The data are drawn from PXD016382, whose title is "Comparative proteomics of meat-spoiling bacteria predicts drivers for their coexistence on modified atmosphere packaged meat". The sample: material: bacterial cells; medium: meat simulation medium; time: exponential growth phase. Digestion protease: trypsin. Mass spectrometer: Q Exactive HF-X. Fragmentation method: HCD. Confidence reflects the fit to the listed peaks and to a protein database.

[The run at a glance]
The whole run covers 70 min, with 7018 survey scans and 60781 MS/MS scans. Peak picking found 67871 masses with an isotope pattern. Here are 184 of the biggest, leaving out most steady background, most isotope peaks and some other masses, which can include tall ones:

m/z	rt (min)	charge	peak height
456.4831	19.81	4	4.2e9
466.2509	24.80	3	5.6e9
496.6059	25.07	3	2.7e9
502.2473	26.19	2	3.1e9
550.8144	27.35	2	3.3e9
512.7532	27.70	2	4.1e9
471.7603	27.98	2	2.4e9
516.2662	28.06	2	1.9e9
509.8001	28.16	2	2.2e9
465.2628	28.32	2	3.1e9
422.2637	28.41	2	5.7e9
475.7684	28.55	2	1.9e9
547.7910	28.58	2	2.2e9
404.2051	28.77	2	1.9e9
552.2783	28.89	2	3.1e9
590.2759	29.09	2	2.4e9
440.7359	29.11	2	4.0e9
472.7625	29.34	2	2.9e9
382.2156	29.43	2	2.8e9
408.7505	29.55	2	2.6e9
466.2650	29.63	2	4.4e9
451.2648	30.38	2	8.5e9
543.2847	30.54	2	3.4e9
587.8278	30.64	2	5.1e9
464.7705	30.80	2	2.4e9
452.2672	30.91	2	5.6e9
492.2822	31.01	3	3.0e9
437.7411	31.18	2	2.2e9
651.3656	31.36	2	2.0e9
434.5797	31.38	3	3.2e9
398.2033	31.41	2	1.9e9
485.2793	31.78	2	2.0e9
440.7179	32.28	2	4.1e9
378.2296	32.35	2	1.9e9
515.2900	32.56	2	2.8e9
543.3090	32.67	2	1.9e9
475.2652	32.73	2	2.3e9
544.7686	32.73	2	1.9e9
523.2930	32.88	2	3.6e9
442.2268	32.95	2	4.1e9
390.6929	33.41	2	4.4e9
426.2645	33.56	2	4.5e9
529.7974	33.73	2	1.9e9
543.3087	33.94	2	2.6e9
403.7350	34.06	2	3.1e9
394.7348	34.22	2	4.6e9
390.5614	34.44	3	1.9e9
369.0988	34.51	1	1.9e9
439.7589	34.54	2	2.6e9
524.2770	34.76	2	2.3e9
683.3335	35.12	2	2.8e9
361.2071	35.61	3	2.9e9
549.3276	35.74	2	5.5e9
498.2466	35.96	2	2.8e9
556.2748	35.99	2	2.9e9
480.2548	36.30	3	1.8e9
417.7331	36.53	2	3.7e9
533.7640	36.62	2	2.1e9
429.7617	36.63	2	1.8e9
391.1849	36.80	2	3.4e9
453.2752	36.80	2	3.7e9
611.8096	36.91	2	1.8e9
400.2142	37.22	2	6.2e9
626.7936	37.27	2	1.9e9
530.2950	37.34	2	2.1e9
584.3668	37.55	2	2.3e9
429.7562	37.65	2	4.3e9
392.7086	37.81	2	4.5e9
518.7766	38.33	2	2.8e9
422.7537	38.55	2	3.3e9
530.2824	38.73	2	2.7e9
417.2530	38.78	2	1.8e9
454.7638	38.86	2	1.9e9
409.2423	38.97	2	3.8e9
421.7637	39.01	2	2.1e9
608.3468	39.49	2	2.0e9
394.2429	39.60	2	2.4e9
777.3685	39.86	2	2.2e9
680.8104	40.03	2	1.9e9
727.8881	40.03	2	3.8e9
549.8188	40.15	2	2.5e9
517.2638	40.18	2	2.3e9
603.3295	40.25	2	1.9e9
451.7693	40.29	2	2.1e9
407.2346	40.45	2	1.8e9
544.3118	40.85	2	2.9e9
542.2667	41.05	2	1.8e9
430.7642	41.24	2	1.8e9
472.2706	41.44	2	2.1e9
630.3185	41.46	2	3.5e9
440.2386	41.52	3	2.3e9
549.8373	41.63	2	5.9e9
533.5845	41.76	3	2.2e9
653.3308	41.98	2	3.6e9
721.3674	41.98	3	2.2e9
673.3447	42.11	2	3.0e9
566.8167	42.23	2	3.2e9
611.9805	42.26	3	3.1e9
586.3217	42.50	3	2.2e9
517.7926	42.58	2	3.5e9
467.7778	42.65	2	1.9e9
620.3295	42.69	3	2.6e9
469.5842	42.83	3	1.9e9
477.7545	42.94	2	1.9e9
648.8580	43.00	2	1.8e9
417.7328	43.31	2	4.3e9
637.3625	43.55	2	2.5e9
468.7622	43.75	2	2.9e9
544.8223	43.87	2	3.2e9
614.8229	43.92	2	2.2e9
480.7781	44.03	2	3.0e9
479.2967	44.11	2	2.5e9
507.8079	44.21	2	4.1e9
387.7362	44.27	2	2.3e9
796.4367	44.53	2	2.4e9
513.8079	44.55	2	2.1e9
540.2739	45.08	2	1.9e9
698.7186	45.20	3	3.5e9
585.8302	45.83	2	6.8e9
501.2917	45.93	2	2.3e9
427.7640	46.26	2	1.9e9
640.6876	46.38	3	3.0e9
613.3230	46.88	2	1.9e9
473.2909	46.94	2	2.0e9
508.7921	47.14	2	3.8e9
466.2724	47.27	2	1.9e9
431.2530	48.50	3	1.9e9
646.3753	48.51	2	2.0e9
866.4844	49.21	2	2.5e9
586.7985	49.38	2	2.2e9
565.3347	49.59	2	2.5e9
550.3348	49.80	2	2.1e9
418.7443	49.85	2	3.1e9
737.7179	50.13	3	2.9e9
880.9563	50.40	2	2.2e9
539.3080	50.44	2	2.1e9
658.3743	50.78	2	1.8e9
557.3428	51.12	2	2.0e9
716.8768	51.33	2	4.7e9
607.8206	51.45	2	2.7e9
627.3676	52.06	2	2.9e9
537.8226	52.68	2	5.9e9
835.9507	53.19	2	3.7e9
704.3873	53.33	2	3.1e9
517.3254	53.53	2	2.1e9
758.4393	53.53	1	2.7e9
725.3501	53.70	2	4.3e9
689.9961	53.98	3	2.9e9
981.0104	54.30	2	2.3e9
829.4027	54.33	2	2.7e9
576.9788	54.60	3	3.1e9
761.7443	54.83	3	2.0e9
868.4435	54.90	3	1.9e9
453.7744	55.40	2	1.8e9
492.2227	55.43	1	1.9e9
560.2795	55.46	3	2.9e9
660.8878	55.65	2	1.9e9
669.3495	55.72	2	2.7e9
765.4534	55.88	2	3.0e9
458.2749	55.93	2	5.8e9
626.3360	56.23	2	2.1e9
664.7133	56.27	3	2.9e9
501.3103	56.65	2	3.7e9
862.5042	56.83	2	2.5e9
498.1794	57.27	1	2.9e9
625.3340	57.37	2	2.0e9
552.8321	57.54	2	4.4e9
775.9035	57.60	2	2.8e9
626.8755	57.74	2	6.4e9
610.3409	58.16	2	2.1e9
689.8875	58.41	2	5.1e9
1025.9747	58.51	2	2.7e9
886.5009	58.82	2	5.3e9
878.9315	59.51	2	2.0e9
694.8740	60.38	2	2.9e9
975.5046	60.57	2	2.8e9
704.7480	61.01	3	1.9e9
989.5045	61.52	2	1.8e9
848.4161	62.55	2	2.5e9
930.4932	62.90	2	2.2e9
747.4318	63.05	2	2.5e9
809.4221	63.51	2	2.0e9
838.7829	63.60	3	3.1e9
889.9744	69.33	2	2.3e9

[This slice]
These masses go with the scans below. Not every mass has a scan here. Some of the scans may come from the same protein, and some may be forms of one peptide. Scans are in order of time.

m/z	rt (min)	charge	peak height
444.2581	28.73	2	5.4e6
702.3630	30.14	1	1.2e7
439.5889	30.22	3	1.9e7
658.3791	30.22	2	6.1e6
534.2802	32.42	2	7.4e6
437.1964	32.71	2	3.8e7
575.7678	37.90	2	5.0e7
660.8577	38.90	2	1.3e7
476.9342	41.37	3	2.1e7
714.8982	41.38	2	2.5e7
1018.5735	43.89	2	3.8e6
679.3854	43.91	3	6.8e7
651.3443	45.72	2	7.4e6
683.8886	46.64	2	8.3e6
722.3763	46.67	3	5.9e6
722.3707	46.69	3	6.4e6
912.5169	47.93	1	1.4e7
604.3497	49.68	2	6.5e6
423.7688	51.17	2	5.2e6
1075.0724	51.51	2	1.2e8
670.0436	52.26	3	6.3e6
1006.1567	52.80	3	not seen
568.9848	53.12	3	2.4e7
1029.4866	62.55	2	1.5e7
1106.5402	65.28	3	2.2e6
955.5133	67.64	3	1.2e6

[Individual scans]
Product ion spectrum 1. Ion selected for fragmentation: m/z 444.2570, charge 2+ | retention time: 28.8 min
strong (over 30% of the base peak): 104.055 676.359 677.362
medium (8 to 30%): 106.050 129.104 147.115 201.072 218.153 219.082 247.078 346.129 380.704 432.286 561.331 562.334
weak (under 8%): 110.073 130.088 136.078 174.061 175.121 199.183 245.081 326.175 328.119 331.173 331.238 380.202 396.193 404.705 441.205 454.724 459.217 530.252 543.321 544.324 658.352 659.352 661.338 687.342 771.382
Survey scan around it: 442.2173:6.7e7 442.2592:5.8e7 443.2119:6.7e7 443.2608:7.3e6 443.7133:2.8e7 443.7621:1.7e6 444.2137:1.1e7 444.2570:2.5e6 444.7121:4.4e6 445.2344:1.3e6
Proposed sequence: no reliable match

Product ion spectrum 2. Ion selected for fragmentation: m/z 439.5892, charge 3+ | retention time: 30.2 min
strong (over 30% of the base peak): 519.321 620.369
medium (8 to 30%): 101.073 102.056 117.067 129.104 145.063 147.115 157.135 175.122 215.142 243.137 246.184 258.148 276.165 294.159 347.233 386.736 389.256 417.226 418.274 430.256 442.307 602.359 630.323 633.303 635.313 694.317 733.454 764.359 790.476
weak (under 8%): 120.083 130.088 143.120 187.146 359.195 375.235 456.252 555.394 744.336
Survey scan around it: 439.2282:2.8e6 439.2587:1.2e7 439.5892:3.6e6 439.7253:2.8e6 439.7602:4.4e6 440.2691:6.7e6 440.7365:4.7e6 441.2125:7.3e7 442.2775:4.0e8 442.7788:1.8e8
Proposed sequence: KVTLIQSENQR via the M+1 peak
Match probability: 0.90
Marked peaks: 175.122 [y1+ +R], 417.226 [y3+ +NQ], 633.303 [y5+ +SE], 442.307 [b4+], 555.394 [b5+ +I], 744.336 [y6-NH3+], 101.073 [imm(Q)], 102.056 [imm(E)]

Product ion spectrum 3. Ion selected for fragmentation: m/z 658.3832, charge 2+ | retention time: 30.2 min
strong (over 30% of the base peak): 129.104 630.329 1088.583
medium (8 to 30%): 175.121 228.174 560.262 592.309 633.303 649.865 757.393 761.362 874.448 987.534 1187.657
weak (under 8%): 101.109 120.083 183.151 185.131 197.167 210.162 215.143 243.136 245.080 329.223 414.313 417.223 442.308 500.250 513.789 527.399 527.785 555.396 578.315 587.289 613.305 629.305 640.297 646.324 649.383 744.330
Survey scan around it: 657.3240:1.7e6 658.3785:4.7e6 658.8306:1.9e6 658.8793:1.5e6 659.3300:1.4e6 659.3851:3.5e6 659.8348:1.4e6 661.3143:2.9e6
Proposed sequence: KVTLIQSENQR
Match probability: 0.90
Marked peaks: 175.121 [y1+ +R], 417.223 [y3+ +NQ], 633.303 [y5+ +SE], 761.362 [y6+ +Q], 874.448 [y7+ +I], 987.534 [y8+ +L], 1088.583 [y9+ +T], 1187.657 [y10+ +V], 228.174 [b2+ +KV], 329.223 [b3+ +T], 442.308 [b4+ +L], 555.396 [b5+ +I], 744.330 [y6-NH3+], 210.162 [b2-H2O+], 101.109 [a1+], 414.313 [a4+], 527.399 [a5+], 649.865 [precursor-NH3++], 215.143 [TL internal]

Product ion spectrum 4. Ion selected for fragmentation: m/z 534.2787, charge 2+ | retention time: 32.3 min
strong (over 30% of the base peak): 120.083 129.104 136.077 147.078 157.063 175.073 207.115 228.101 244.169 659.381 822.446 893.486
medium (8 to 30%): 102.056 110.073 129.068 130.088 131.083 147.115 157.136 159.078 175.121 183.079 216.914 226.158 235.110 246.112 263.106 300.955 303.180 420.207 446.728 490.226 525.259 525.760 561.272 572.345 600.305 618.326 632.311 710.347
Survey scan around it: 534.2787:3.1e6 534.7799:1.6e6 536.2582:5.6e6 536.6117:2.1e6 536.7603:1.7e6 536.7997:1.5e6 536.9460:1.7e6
Proposed sequence: SSAYSNTLPK
Match probability: 0.99
Marked peaks: 147.115 [y1+ +K], 244.169 [y2+ +P], 572.345 [y5+ +NTL], 659.381 [y6+ +S], 822.446 [y7+ +Y], 893.486 [y8+ +A], 175.073 [b2+ +SS], 246.112 [b3+ +A], 129.104 [y1-H2O+], 130.088 [y1-NH3+], 226.158 [y2-H2O+], 157.063 [b2-H2O+], 228.101 [b3-H2O+], 147.078 [a2+], 525.760 [precursor-NH3++], 131.083 [SA-CO internal], 159.078 [SA internal], 207.115 [AY-CO internal], 235.110 [AY internal], 136.077 [imm(Y)]

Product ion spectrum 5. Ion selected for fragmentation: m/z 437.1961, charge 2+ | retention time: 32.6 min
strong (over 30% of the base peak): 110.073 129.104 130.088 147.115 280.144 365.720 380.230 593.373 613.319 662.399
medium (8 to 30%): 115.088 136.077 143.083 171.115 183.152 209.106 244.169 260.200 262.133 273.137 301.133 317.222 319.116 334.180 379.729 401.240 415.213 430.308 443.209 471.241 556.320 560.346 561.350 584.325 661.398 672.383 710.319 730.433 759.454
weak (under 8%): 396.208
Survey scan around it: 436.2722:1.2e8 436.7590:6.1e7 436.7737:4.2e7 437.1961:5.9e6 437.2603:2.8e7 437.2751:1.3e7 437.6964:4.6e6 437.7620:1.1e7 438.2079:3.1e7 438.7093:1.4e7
Proposed sequence: YGFDSER
Match probability: 0.60
Marked peaks: 710.319 [y6+], 136.077 [imm(Y)]

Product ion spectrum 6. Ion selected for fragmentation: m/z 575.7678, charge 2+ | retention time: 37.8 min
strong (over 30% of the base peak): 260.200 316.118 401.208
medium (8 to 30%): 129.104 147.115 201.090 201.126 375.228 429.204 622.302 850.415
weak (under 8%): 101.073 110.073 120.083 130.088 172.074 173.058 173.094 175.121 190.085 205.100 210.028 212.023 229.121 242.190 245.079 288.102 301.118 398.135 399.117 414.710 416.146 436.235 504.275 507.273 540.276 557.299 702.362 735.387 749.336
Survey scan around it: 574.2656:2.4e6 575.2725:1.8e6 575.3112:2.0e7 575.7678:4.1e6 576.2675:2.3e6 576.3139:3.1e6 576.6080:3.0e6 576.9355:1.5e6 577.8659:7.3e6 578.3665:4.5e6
Proposed sequence: DGQDIDAFNR
Match probability: 0.90
Marked peaks: 175.121 [y1+ +R], 436.235 [y3+ +FN], 507.273 [y4+ +A], 622.302 [y5+ +D], 735.387 [y6+ +I], 850.415 [y7+ +D], 173.058 [b2+ +DG], 301.118 [b3+ +Q], 416.146 [b4+ +D], 398.135 [b4-H2O+], 399.117 [b4-NH3+], 101.073 [imm(Q)], 120.083 [imm(F)]

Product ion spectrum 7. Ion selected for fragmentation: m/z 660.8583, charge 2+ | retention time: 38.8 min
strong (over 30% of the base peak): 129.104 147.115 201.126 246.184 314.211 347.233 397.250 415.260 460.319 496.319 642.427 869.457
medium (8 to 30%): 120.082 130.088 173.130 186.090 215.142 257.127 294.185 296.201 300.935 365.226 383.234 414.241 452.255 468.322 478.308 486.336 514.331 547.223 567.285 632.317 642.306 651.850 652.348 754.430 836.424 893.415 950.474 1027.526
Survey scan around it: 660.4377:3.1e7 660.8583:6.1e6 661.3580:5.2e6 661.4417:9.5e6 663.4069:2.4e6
Proposed sequence: no reliable match

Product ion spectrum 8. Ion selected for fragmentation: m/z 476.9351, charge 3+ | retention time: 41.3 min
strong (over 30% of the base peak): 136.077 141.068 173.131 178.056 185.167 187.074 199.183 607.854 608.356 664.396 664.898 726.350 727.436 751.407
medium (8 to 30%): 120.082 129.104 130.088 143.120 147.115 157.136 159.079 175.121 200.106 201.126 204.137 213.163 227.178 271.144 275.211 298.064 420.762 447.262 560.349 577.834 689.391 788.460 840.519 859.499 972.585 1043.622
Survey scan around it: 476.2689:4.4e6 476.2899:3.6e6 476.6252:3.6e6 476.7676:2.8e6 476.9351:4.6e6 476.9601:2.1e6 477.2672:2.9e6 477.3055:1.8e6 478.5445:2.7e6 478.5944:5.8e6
Proposed sequence: ADAQALAVELGDKK
Match probability: 0.99
Marked peaks: 147.115 [y1+ +K], 275.211 [y2+ +K], 447.262 [y4+ +GD], 560.349 [y5+ +L], 689.391 [y6+ +E], 788.460 [y7+ +V], 859.499 [y8+ +A], 972.585 [y9+ +L], 1043.622 [y10+ +A], 187.074 [b2+ +AD], 129.104 [y1-H2O+], 130.088 [y1-NH3+], 577.834 [y11-NH3++], 159.079 [a2+], 271.144 [AQA internal]

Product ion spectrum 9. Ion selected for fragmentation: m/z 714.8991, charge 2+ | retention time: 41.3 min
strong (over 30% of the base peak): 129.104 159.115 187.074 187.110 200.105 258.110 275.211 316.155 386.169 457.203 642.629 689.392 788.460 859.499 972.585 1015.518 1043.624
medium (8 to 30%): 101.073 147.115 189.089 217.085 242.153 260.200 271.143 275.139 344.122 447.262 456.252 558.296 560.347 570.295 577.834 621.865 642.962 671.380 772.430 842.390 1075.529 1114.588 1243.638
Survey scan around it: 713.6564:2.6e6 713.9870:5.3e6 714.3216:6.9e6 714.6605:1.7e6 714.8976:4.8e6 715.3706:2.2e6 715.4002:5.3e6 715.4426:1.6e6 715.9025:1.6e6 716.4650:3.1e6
The same neutral mass as scan 8, in a different charge state and at about the same time. Recurring here: scan 8's y2+, y4+, y5+, y6+, y7+, y8+, y9+ and y10+.
Proposed sequence: ADAQALAVELGDKK
Match probability: 0.99
Marked peaks: 147.115 [y1+ +K], 275.211 [y2+ +K], 447.262 [y4+ +GD], 560.347 [y5+ +L], 689.392 [y6+ +E], 788.460 [y7+ +V], 859.499 [y8+ +A], 972.585 [y9+ +L], 1043.624 [y10+ +A], 621.865 [y12++ +AQ], 187.074 [b2+ +AD], 258.110 [b3+ +A], 386.169 [b4+ +Q], 570.295 [b6+ +AL], 129.104 [y1-H2O+], 671.380 [y6-H2O+], 577.834 [y11-NH3++], 200.105 [AQ internal], 271.143 [AQA internal], 101.073 [imm(Q)]

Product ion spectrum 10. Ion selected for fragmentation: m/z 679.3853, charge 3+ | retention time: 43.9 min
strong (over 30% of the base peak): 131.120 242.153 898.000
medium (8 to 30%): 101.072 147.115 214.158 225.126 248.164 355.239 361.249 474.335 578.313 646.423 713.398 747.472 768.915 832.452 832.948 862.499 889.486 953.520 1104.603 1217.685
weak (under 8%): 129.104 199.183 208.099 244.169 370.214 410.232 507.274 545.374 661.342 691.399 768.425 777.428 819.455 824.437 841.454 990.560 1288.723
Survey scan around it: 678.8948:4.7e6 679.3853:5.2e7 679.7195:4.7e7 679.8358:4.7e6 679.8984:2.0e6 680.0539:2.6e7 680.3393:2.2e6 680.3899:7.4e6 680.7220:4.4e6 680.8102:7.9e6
Proposed sequence: LQIQQHALNQDTTAIITK
Match probability: 0.50
Next best: LQIQQHAINQDTTAIITK, 0.50
Marked peaks under the best match: 147.115 [y1+ +K], 248.164 [y2+ +T], 361.249 [y3+ +I], 474.335 [y4+ +I], 545.374 [y5+ +A], 646.423 [y6+ +T], 747.472 [y7+ +T], 862.499 [y8+ +D], 990.560 [y9+ +Q], 1104.603 [y10+ +N], 1217.685 [y11+ +L], 1288.723 [y12+ +A], 713.398 [y13++ +H], 777.428 [y14++ +Q], 841.454 [y15++ +Q], 898.000 [y16++ +I], 242.153 [b2+ +LQ], 355.239 [b3+ +I], 819.455 [b7+], 410.232 [b7++], 129.104 [y1-H2O+], 768.425 [y14-H2O++], 768.915 [y14-NH3++], 832.452 [y15-H2O++], 832.948 [y15-NH3++], 889.486 [y16-NH3++], 953.520 [y17-NH3++], 225.126 [b2-NH3+], 214.158 [a2+], 370.214 [QIQ internal], 507.274 [IQQH internal], 101.072 [imm(Q)]

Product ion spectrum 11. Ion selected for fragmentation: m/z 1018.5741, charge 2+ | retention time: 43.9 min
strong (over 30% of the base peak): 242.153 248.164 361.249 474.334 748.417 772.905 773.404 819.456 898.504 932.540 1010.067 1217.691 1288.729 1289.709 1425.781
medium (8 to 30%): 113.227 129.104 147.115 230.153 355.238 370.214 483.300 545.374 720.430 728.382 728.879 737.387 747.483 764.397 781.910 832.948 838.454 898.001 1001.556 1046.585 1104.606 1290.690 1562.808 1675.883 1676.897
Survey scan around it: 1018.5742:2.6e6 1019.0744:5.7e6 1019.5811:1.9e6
Proposed sequence: LQIQQHALNQDTTAIITK
Match probability: 0.50
Next best: LQIQQHAINQDTTAIITK, 0.50
Marked peaks under the best match: 147.115 [y1+ +K], 248.164 [y2+ +T], 361.249 [y3+ +I], 474.334 [y4+ +I], 545.374 [y5+ +A], 1104.606 [y10+], 1217.691 [y11+ +L], 1288.729 [y12+ +A], 1425.781 [y13+ +H], 898.001 [y16++ +IQQ], 242.153 [b2+ +LQ], 355.238 [b3+ +I], 483.300 [b4+ +Q], 748.417 [b6+ +QH], 819.456 [b7+ +A], 932.540 [b8+ +L], 1046.585 [b9+ +N], 1562.808 [b14+], 781.910 [b14++], 1675.883 [b15+ +I], 838.454 [b15++], 129.104 [y1-H2O+], 230.153 [y2-H2O+], 832.948 [y15-NH3++], 737.387 [b13-H2O++], 772.905 [b14-H2O++], 773.404 [b14-NH3++], 1010.067 [precursor-NH3++], 370.214 [QIQ internal], 898.504 [y16++ isotope], 1676.897 [b15+ isotope]

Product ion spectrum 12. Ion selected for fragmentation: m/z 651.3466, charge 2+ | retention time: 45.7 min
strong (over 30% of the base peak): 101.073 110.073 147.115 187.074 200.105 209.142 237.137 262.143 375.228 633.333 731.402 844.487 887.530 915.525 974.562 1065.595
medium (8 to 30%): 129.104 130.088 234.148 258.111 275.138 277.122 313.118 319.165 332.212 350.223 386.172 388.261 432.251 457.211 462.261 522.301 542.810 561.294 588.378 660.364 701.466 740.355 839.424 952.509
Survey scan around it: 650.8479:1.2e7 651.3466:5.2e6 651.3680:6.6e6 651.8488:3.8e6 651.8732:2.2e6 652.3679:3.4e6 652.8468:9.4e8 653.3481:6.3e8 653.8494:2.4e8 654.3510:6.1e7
Proposed sequence: ADAQALAVELGDK via the M+1 peak
Match probability: 0.99
Marked peaks: 147.115 [y1+ +K], 262.143 [y2+ +D], 319.165 [y3+ +G], 432.251 [y4+ +L], 561.294 [y5+ +E], 660.364 [y6+ +V], 731.402 [y7+ +A], 844.487 [y8+ +L], 915.525 [y9+ +A], 522.301 [y10++ +Q], 187.074 [b2+ +AD], 258.111 [b3+ +A], 386.172 [b4+ +Q], 457.211 [b5+ +A], 129.104 [y1-H2O+], 130.088 [y1-NH3+], 101.073 [imm(Q)]

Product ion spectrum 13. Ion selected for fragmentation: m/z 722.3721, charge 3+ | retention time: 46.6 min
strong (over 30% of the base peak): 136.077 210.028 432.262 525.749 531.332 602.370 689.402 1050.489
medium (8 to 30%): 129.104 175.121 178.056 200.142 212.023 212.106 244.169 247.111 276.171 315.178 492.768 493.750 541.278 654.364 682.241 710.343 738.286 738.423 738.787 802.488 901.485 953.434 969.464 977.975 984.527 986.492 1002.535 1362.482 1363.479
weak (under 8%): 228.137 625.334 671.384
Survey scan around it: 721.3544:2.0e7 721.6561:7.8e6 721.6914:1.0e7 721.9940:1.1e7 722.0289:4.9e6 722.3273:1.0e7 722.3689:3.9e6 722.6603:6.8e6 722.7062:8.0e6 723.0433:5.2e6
Proposed sequence: DGQKPVLYTLPNESEM[+15.9949]LSK
Match probability: 0.90
Marked peaks: 710.343 [y6+], 953.434 [y8+ +NE], 1050.489 [y9+ +P], 525.749 [y9++], 625.334 [b6+], 738.423 [b7+ +L], 901.485 [b8+ +Y], 1002.535 [b9+ +T], 129.104 [y1-H2O+], 986.492 [y9-CH4SO+], 493.750 [y9-CH4SO++], 984.527 [b9-H2O+], 492.768 [b9-H2O++], 136.077 [imm(Y)]

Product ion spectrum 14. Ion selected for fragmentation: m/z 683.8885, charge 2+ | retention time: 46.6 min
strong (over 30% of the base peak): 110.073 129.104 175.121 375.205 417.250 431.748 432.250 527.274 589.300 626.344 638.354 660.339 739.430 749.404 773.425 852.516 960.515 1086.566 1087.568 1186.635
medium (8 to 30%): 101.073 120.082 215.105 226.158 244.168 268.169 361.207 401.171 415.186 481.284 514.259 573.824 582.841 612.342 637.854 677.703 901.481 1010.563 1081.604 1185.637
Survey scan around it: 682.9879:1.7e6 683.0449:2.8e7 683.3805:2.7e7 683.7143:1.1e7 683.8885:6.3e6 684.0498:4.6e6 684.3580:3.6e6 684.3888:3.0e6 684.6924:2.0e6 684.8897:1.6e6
Proposed sequence: VDADLIIVGAHSR via the M+1 peak
Match probability: 0.90
Marked peaks: 175.121 [y1+ +R], 527.274 [y5+], 626.344 [y6+ +V], 739.430 [y7+ +I], 852.516 [y8+ +I], 215.105 [b2+ +VD], 401.171 [b4+ +AD], 514.259 [b5+ +L], 415.186 [DADL internal], 110.073 [imm(H)]
Looks chimeric with: KPDLSAHLVGQQIAGDLER [z=3] - 226.158 [b2+], 417.250 [y3+], 589.300 [y5+], 612.342 [b6+], 660.339 [y6+], 749.404 [b7+], 773.425 [y7+], 901.481 [y8+], 1086.566 [y10+], 1185.637 [y11+]

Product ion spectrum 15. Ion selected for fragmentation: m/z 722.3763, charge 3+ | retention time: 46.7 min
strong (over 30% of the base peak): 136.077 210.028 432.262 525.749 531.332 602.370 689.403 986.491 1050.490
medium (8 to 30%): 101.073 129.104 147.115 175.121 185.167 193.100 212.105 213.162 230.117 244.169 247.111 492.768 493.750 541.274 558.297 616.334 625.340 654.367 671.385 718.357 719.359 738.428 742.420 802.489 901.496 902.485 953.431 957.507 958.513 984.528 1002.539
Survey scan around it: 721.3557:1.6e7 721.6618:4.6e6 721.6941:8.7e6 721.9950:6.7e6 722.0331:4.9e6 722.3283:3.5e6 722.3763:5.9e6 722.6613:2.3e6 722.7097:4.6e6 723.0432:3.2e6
Same precursor as scan 13 and at about the same time. Recurring here: scan 13's b6+, b7+, b8+, b9+, y8+, y9+ and y9++.
Proposed sequence: DGQKPVLYTLPNESEM[+15.9949]LSK
Match probability: 0.90
Marked peaks: 147.115 [y1+ +K], 953.431 [y8+], 1050.490 [y9+ +P], 525.749 [y9++], 625.340 [b6+], 738.428 [b7+ +L], 901.496 [b8+ +Y], 1002.539 [b9+ +T], 129.104 [y1-H2O+], 986.491 [y9-CH4SO+], 493.750 [y9-CH4SO++], 984.528 [b9-H2O+], 492.768 [b9-H2O++], 101.073 [imm(Q)], 136.077 [imm(Y)]
Looks chimeric with: AGTMTTVHAYTASQALQDAPK [z=3] - 230.117 [b3+], 244.169 [y2+], 558.297 [y5+], 671.385 [y6+], 742.420 [y7+], 957.507 [y9+]

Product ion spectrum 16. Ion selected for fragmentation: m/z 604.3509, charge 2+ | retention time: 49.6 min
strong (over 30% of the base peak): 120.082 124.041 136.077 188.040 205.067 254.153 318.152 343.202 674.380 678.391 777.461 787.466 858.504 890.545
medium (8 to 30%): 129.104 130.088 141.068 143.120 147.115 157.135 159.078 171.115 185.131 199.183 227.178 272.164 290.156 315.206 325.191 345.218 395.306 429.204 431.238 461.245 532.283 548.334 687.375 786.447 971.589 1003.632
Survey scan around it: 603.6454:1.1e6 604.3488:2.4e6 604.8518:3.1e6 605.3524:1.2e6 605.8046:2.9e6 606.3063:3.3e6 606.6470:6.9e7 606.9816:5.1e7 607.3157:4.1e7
Proposed sequence: GM[+15.9949]IIVPSYLAK
Match probability: 0.99
Marked peaks: 147.115 [y1+ +K], 678.391 [y6+], 777.461 [y7+ +V], 890.545 [y8+ +I], 1003.632 [y9+ +I], 205.067 [b2+ +GM[+15.9949]], 318.152 [b3+ +I], 431.238 [b4+ +I], 129.104 [y1-H2O+], 130.088 [y1-NH3+], 141.068 [b2-CH4SO+], 254.153 [b3-CH4SO+], 290.156 [a3+], 461.245 [PSYL internal], 532.283 [PSYLA internal], 136.077 [imm(Y)]

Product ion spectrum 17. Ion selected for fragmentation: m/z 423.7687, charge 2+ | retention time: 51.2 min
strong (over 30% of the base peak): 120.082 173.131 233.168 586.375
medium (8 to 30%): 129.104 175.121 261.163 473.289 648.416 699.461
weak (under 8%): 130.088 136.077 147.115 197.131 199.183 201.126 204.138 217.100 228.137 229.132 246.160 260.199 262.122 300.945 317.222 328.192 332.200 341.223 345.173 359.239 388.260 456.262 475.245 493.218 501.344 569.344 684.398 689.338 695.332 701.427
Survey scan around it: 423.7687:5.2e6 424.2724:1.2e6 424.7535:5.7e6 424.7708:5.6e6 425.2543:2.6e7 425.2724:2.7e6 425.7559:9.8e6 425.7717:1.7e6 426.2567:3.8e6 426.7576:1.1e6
Proposed sequence: FILNIAR
Match probability: 0.99
Marked peaks: 175.121 [y1+ +R], 246.160 [y2+ +A], 473.289 [y4+ +NI], 586.375 [y5+ +L], 699.461 [y6+ +I], 261.163 [b2+ +FI], 229.132 [y2-NH3+], 456.262 [y4-NH3+], 569.344 [y5-NH3+], 233.168 [a2+], 228.137 [LN internal], 341.223 [ILN internal], 120.082 [imm(F)]

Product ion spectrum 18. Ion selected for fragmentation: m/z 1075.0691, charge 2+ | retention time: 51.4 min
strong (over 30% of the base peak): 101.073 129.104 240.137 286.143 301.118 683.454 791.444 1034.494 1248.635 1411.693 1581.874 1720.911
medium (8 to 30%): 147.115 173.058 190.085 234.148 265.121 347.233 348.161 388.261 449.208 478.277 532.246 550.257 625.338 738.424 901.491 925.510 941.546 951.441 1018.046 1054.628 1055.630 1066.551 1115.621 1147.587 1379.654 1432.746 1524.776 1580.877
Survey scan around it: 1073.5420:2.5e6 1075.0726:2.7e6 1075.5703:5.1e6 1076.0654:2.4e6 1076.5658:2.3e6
Compared with scan 13, the neutral mass is about 15.97 Da lighter. The peaks in common include that scan's b6+, b7+ and b8+.
Proposed sequence: DGQKPVLYTLPNESEMLSK
Match probability: 0.90
Marked peaks: 147.115 [y1+ +K], 234.148 [y2+ +S], 347.233 [y3+ +L], 478.277 [y4+ +M], 1034.494 [y9+], 1147.587 [y10+ +L], 1248.635 [y11+ +T], 1411.693 [y12+ +Y], 1524.776 [y13+ +L], 1720.911 [y15+ +PV], 173.058 [b2+ +DG], 301.118 [b3+ +Q], 625.338 [b6+ +KPV], 738.424 [b7+ +L], 901.491 [b8+ +Y], 1115.621 [b10+ +TL], 129.104 [y1-H2O+], 1066.551 [precursor-NH3++], 265.121 [YT internal], 101.073 [imm(Q)]
Looks chimeric with: TTTYTPSGDAVLEEPVVLQK [z=2] - 388.261 [y3+], 683.454 [y6+], 941.546 [y8+], 1054.628 [y9+], 1580.877 [y15+]

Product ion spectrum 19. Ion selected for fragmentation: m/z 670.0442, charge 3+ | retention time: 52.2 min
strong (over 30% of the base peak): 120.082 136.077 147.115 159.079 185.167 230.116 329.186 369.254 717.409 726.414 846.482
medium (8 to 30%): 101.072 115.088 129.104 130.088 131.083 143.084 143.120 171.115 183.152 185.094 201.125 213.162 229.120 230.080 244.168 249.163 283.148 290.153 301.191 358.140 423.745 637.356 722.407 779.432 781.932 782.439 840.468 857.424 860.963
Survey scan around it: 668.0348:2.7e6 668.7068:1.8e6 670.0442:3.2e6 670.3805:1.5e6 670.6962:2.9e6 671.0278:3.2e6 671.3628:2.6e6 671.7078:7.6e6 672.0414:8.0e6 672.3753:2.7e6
Proposed sequence: DNQLLLTHNLPAGYITPK
Match probability: 0.90
Marked peaks: 147.115 [y1+ +K], 244.168 [y2+ +P], 846.482 [y8+], 423.745 [y8++], 230.080 [b2+ +DN], 358.140 [b3+ +Q], 129.104 [y1-H2O+], 130.088 [y1-NH3+], 101.072 [imm(Q)], 136.077 [imm(Y)]

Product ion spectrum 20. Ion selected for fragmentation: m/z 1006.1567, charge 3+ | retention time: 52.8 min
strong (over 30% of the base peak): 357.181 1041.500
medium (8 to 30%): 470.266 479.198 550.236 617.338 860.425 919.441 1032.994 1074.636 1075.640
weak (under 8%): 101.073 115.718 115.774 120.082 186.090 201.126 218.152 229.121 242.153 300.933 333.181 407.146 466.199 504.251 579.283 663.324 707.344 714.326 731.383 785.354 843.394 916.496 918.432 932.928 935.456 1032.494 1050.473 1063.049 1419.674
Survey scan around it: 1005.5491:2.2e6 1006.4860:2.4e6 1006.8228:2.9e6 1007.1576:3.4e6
Proposed sequence: no confident match

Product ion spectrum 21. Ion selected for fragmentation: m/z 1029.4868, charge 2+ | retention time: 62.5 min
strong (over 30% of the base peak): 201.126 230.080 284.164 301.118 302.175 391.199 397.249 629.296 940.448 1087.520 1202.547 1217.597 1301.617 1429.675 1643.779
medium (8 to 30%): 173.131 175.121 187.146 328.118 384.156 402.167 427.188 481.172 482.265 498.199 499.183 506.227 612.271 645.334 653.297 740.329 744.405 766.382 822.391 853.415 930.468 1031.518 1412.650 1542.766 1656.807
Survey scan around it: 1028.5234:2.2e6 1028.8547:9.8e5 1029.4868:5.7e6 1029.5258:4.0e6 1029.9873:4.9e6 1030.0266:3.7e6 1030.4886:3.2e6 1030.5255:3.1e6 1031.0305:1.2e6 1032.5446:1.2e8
Proposed sequence: DNATNLQVDFSSLFDSER
Match probability: 0.99
Marked peaks: 175.121 [y1+ +R], 391.199 [y3+ +SE], 506.227 [y4+ +D], 653.297 [y5+ +F], 766.382 [y6+ +L], 853.415 [y7+ +S], 940.448 [y8+ +S], 1087.520 [y9+ +F], 1202.547 [y10+ +D], 1301.617 [y11+ +V], 1429.675 [y12+ +Q], 1542.766 [y13+ +L], 1656.807 [y14+ +N], 230.080 [b2+ +DN], 301.118 [b3+ +A], 402.167 [b4+ +T], 629.296 [b6+ +NL], 1412.650 [y12-NH3+], 384.156 [b4-H2O+], 498.199 [b5-H2O+], 499.183 [b5-NH3+], 612.271 [b6-NH3+], 740.329 [b7-NH3+], 173.131 [SL-CO internal], 201.126 [SL internal]

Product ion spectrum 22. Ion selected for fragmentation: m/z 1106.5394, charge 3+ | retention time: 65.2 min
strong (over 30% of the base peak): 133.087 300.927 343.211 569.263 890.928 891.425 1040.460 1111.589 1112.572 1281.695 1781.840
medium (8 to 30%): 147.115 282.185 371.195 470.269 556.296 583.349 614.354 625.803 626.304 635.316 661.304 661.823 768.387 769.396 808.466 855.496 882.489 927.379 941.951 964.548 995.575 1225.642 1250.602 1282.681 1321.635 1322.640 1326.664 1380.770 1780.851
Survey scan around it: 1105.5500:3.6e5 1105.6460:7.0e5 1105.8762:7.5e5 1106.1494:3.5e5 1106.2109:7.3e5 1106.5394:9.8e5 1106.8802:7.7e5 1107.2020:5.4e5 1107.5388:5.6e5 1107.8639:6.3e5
Proposed sequence: DLMHWEDLPIALTPGDSEDTDGVFSGSAIVK via the M+2 peak
Match probability: 0.90
Marked peaks: 147.115 [y1+ +K], 808.466 [y8+], 964.548 [y10+ +GV], 1780.851 [y18+], 890.928 [y18++], 927.379 [b7+], 1040.460 [b8+ +L], 569.263 [b9++ +P], 1250.602 [b10+ +I], 625.803 [b10++], 1321.635 [b11+ +A], 768.387 [b13++ +LT], 282.185 [PIA internal], 626.304 [b10++ isotope], 891.425 [y18++ isotope], 1322.640 [b11+ isotope], 1781.840 [y18+ isotope]

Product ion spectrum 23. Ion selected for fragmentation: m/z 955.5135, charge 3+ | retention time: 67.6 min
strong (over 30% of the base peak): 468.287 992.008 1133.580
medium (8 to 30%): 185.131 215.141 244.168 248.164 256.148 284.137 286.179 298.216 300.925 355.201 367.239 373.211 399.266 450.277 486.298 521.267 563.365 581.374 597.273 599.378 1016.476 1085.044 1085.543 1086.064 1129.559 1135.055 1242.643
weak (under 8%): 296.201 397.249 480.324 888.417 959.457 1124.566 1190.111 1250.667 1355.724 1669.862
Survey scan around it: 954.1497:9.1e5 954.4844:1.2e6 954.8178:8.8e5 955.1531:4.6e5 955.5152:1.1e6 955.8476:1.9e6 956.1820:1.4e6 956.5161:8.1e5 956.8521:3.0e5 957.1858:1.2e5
Proposed sequence: LAITSLPWPTDWQLLLGATHESADTK
Match probability: 0.99
Marked peaks: 248.164 [y2+ +TK], 521.267 [y5+ +SAD], 888.417 [y8+ +THE], 959.457 [y9+ +A], 1016.476 [y10+ +G], 1129.559 [y11+ +L], 1242.643 [y12+ +L], 1355.724 [y13+ +L], 1669.862 [y15+ +WQ], 992.008 [y18++ +PTD], 1085.044 [y19++ +W], 1133.580 [y20++ +P], 1190.111 [y21++ +L], 185.131 [b2+ +LA], 298.216 [b3+ +I], 399.266 [b4+ +T], 486.298 [b5+ +S], 599.378 [b6+ +L], 1124.566 [y20-H2O++], 468.287 [b5-H2O+], 581.374 [b6-H2O+], 215.141 [IT internal], 286.179 [AIT internal], 373.211 [AITS internal], 597.273 [PWPTD internal], 1085.543 [y19++ isotope]

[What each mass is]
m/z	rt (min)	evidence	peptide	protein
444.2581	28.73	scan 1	unassigned	-
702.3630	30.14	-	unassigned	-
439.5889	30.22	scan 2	KVTLIQSENQR via the M+1 peak	AAA family ATPase (A0AB35FZT0)
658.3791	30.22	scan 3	KVTLIQSENQR	AAA family ATPase (A0AB35FZT0)
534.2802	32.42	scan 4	SSAYSNTLPK	phosphomevalonate kinase (A0AB35FYS2)
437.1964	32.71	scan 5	YGFDSER (uncertain)	AAA family ATPase (A0AB35FZT0), if the peptide is right
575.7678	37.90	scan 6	DGQDIDAFNR	AAA family ATPase (A0AB35FZT0)
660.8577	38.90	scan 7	unassigned	-
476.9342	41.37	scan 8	ADAQALAVELGDKK	AAA family ATPase (A0AB35FZT0)
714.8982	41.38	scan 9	ADAQALAVELGDKK	AAA family ATPase (A0AB35FZT0)
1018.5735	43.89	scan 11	LQIQQHALNQDTTAIITK (I or L uncertain)	AAA family ATPase (A0AB35FZT0)
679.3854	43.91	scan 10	LQIQQHALNQDTTAIITK (I or L uncertain)	AAA family ATPase (A0AB35FZT0)
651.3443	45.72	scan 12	ADAQALAVELGDK via the M+1 peak	AAA family ATPase (A0AB35FZT0)
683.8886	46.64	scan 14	VDADLIIVGAHSR via the M+1 peak	Universal stress protein (A0AB35FY81)
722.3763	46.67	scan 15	DGQKPVLYTLPNESEM[+15.9949]LSK	AAA family ATPase (A0AB35FZT0)
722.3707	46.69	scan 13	DGQKPVLYTLPNESEM[+15.9949]LSK	AAA family ATPase (A0AB35FZT0)
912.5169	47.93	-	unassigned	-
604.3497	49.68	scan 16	GM[+15.9949]IIVPSYLAK	AAA family ATPase (A0AB35FZT0)
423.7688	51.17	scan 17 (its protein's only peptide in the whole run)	FILNIAR	YigZ family protein (A0AB35G049) (rests on one peptide)
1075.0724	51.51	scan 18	DGQKPVLYTLPNESEMLSK	AAA family ATPase (A0AB35FZT0)
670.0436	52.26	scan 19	DNQLLLTHNLPAGYITPK	phosphomevalonate kinase (A0AB35FYS2)
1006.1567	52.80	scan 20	unassigned	-
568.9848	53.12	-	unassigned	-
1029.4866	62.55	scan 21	DNATNLQVDFSSLFDSER	AAA family ATPase (A0AB35FZT0)
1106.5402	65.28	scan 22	DLMHWEDLPIALTPGDSEDTDGVFSGSAIVK via the M+2 peak	Sucrose-6-phosphate hydrolase (A0AB35FYX9)
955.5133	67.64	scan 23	LAITSLPWPTDWQLLLGATHESADTK	phosphomevalonate kinase (A0AB35FYS2)

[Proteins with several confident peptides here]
- Scans 2, 3, 6, 8, 9, 10, 11, 12, 13, 15, 16, 18 and 21: 8 peptides of AAA family ATPase (KII88_06725, A0AB35FZT0). These scans cover residues 596-613, 639-667, 670-687, 690-713 and 717-727 of its 789 residues. Scan 5 may belong here too.
- Scans 4, 19 and 23: 3 peptides of phosphomevalonate kinase (KII88_04325, A0AB35FYS2). These scans cover residues 45-54, 200-225 and 266-283 of its 343 residues.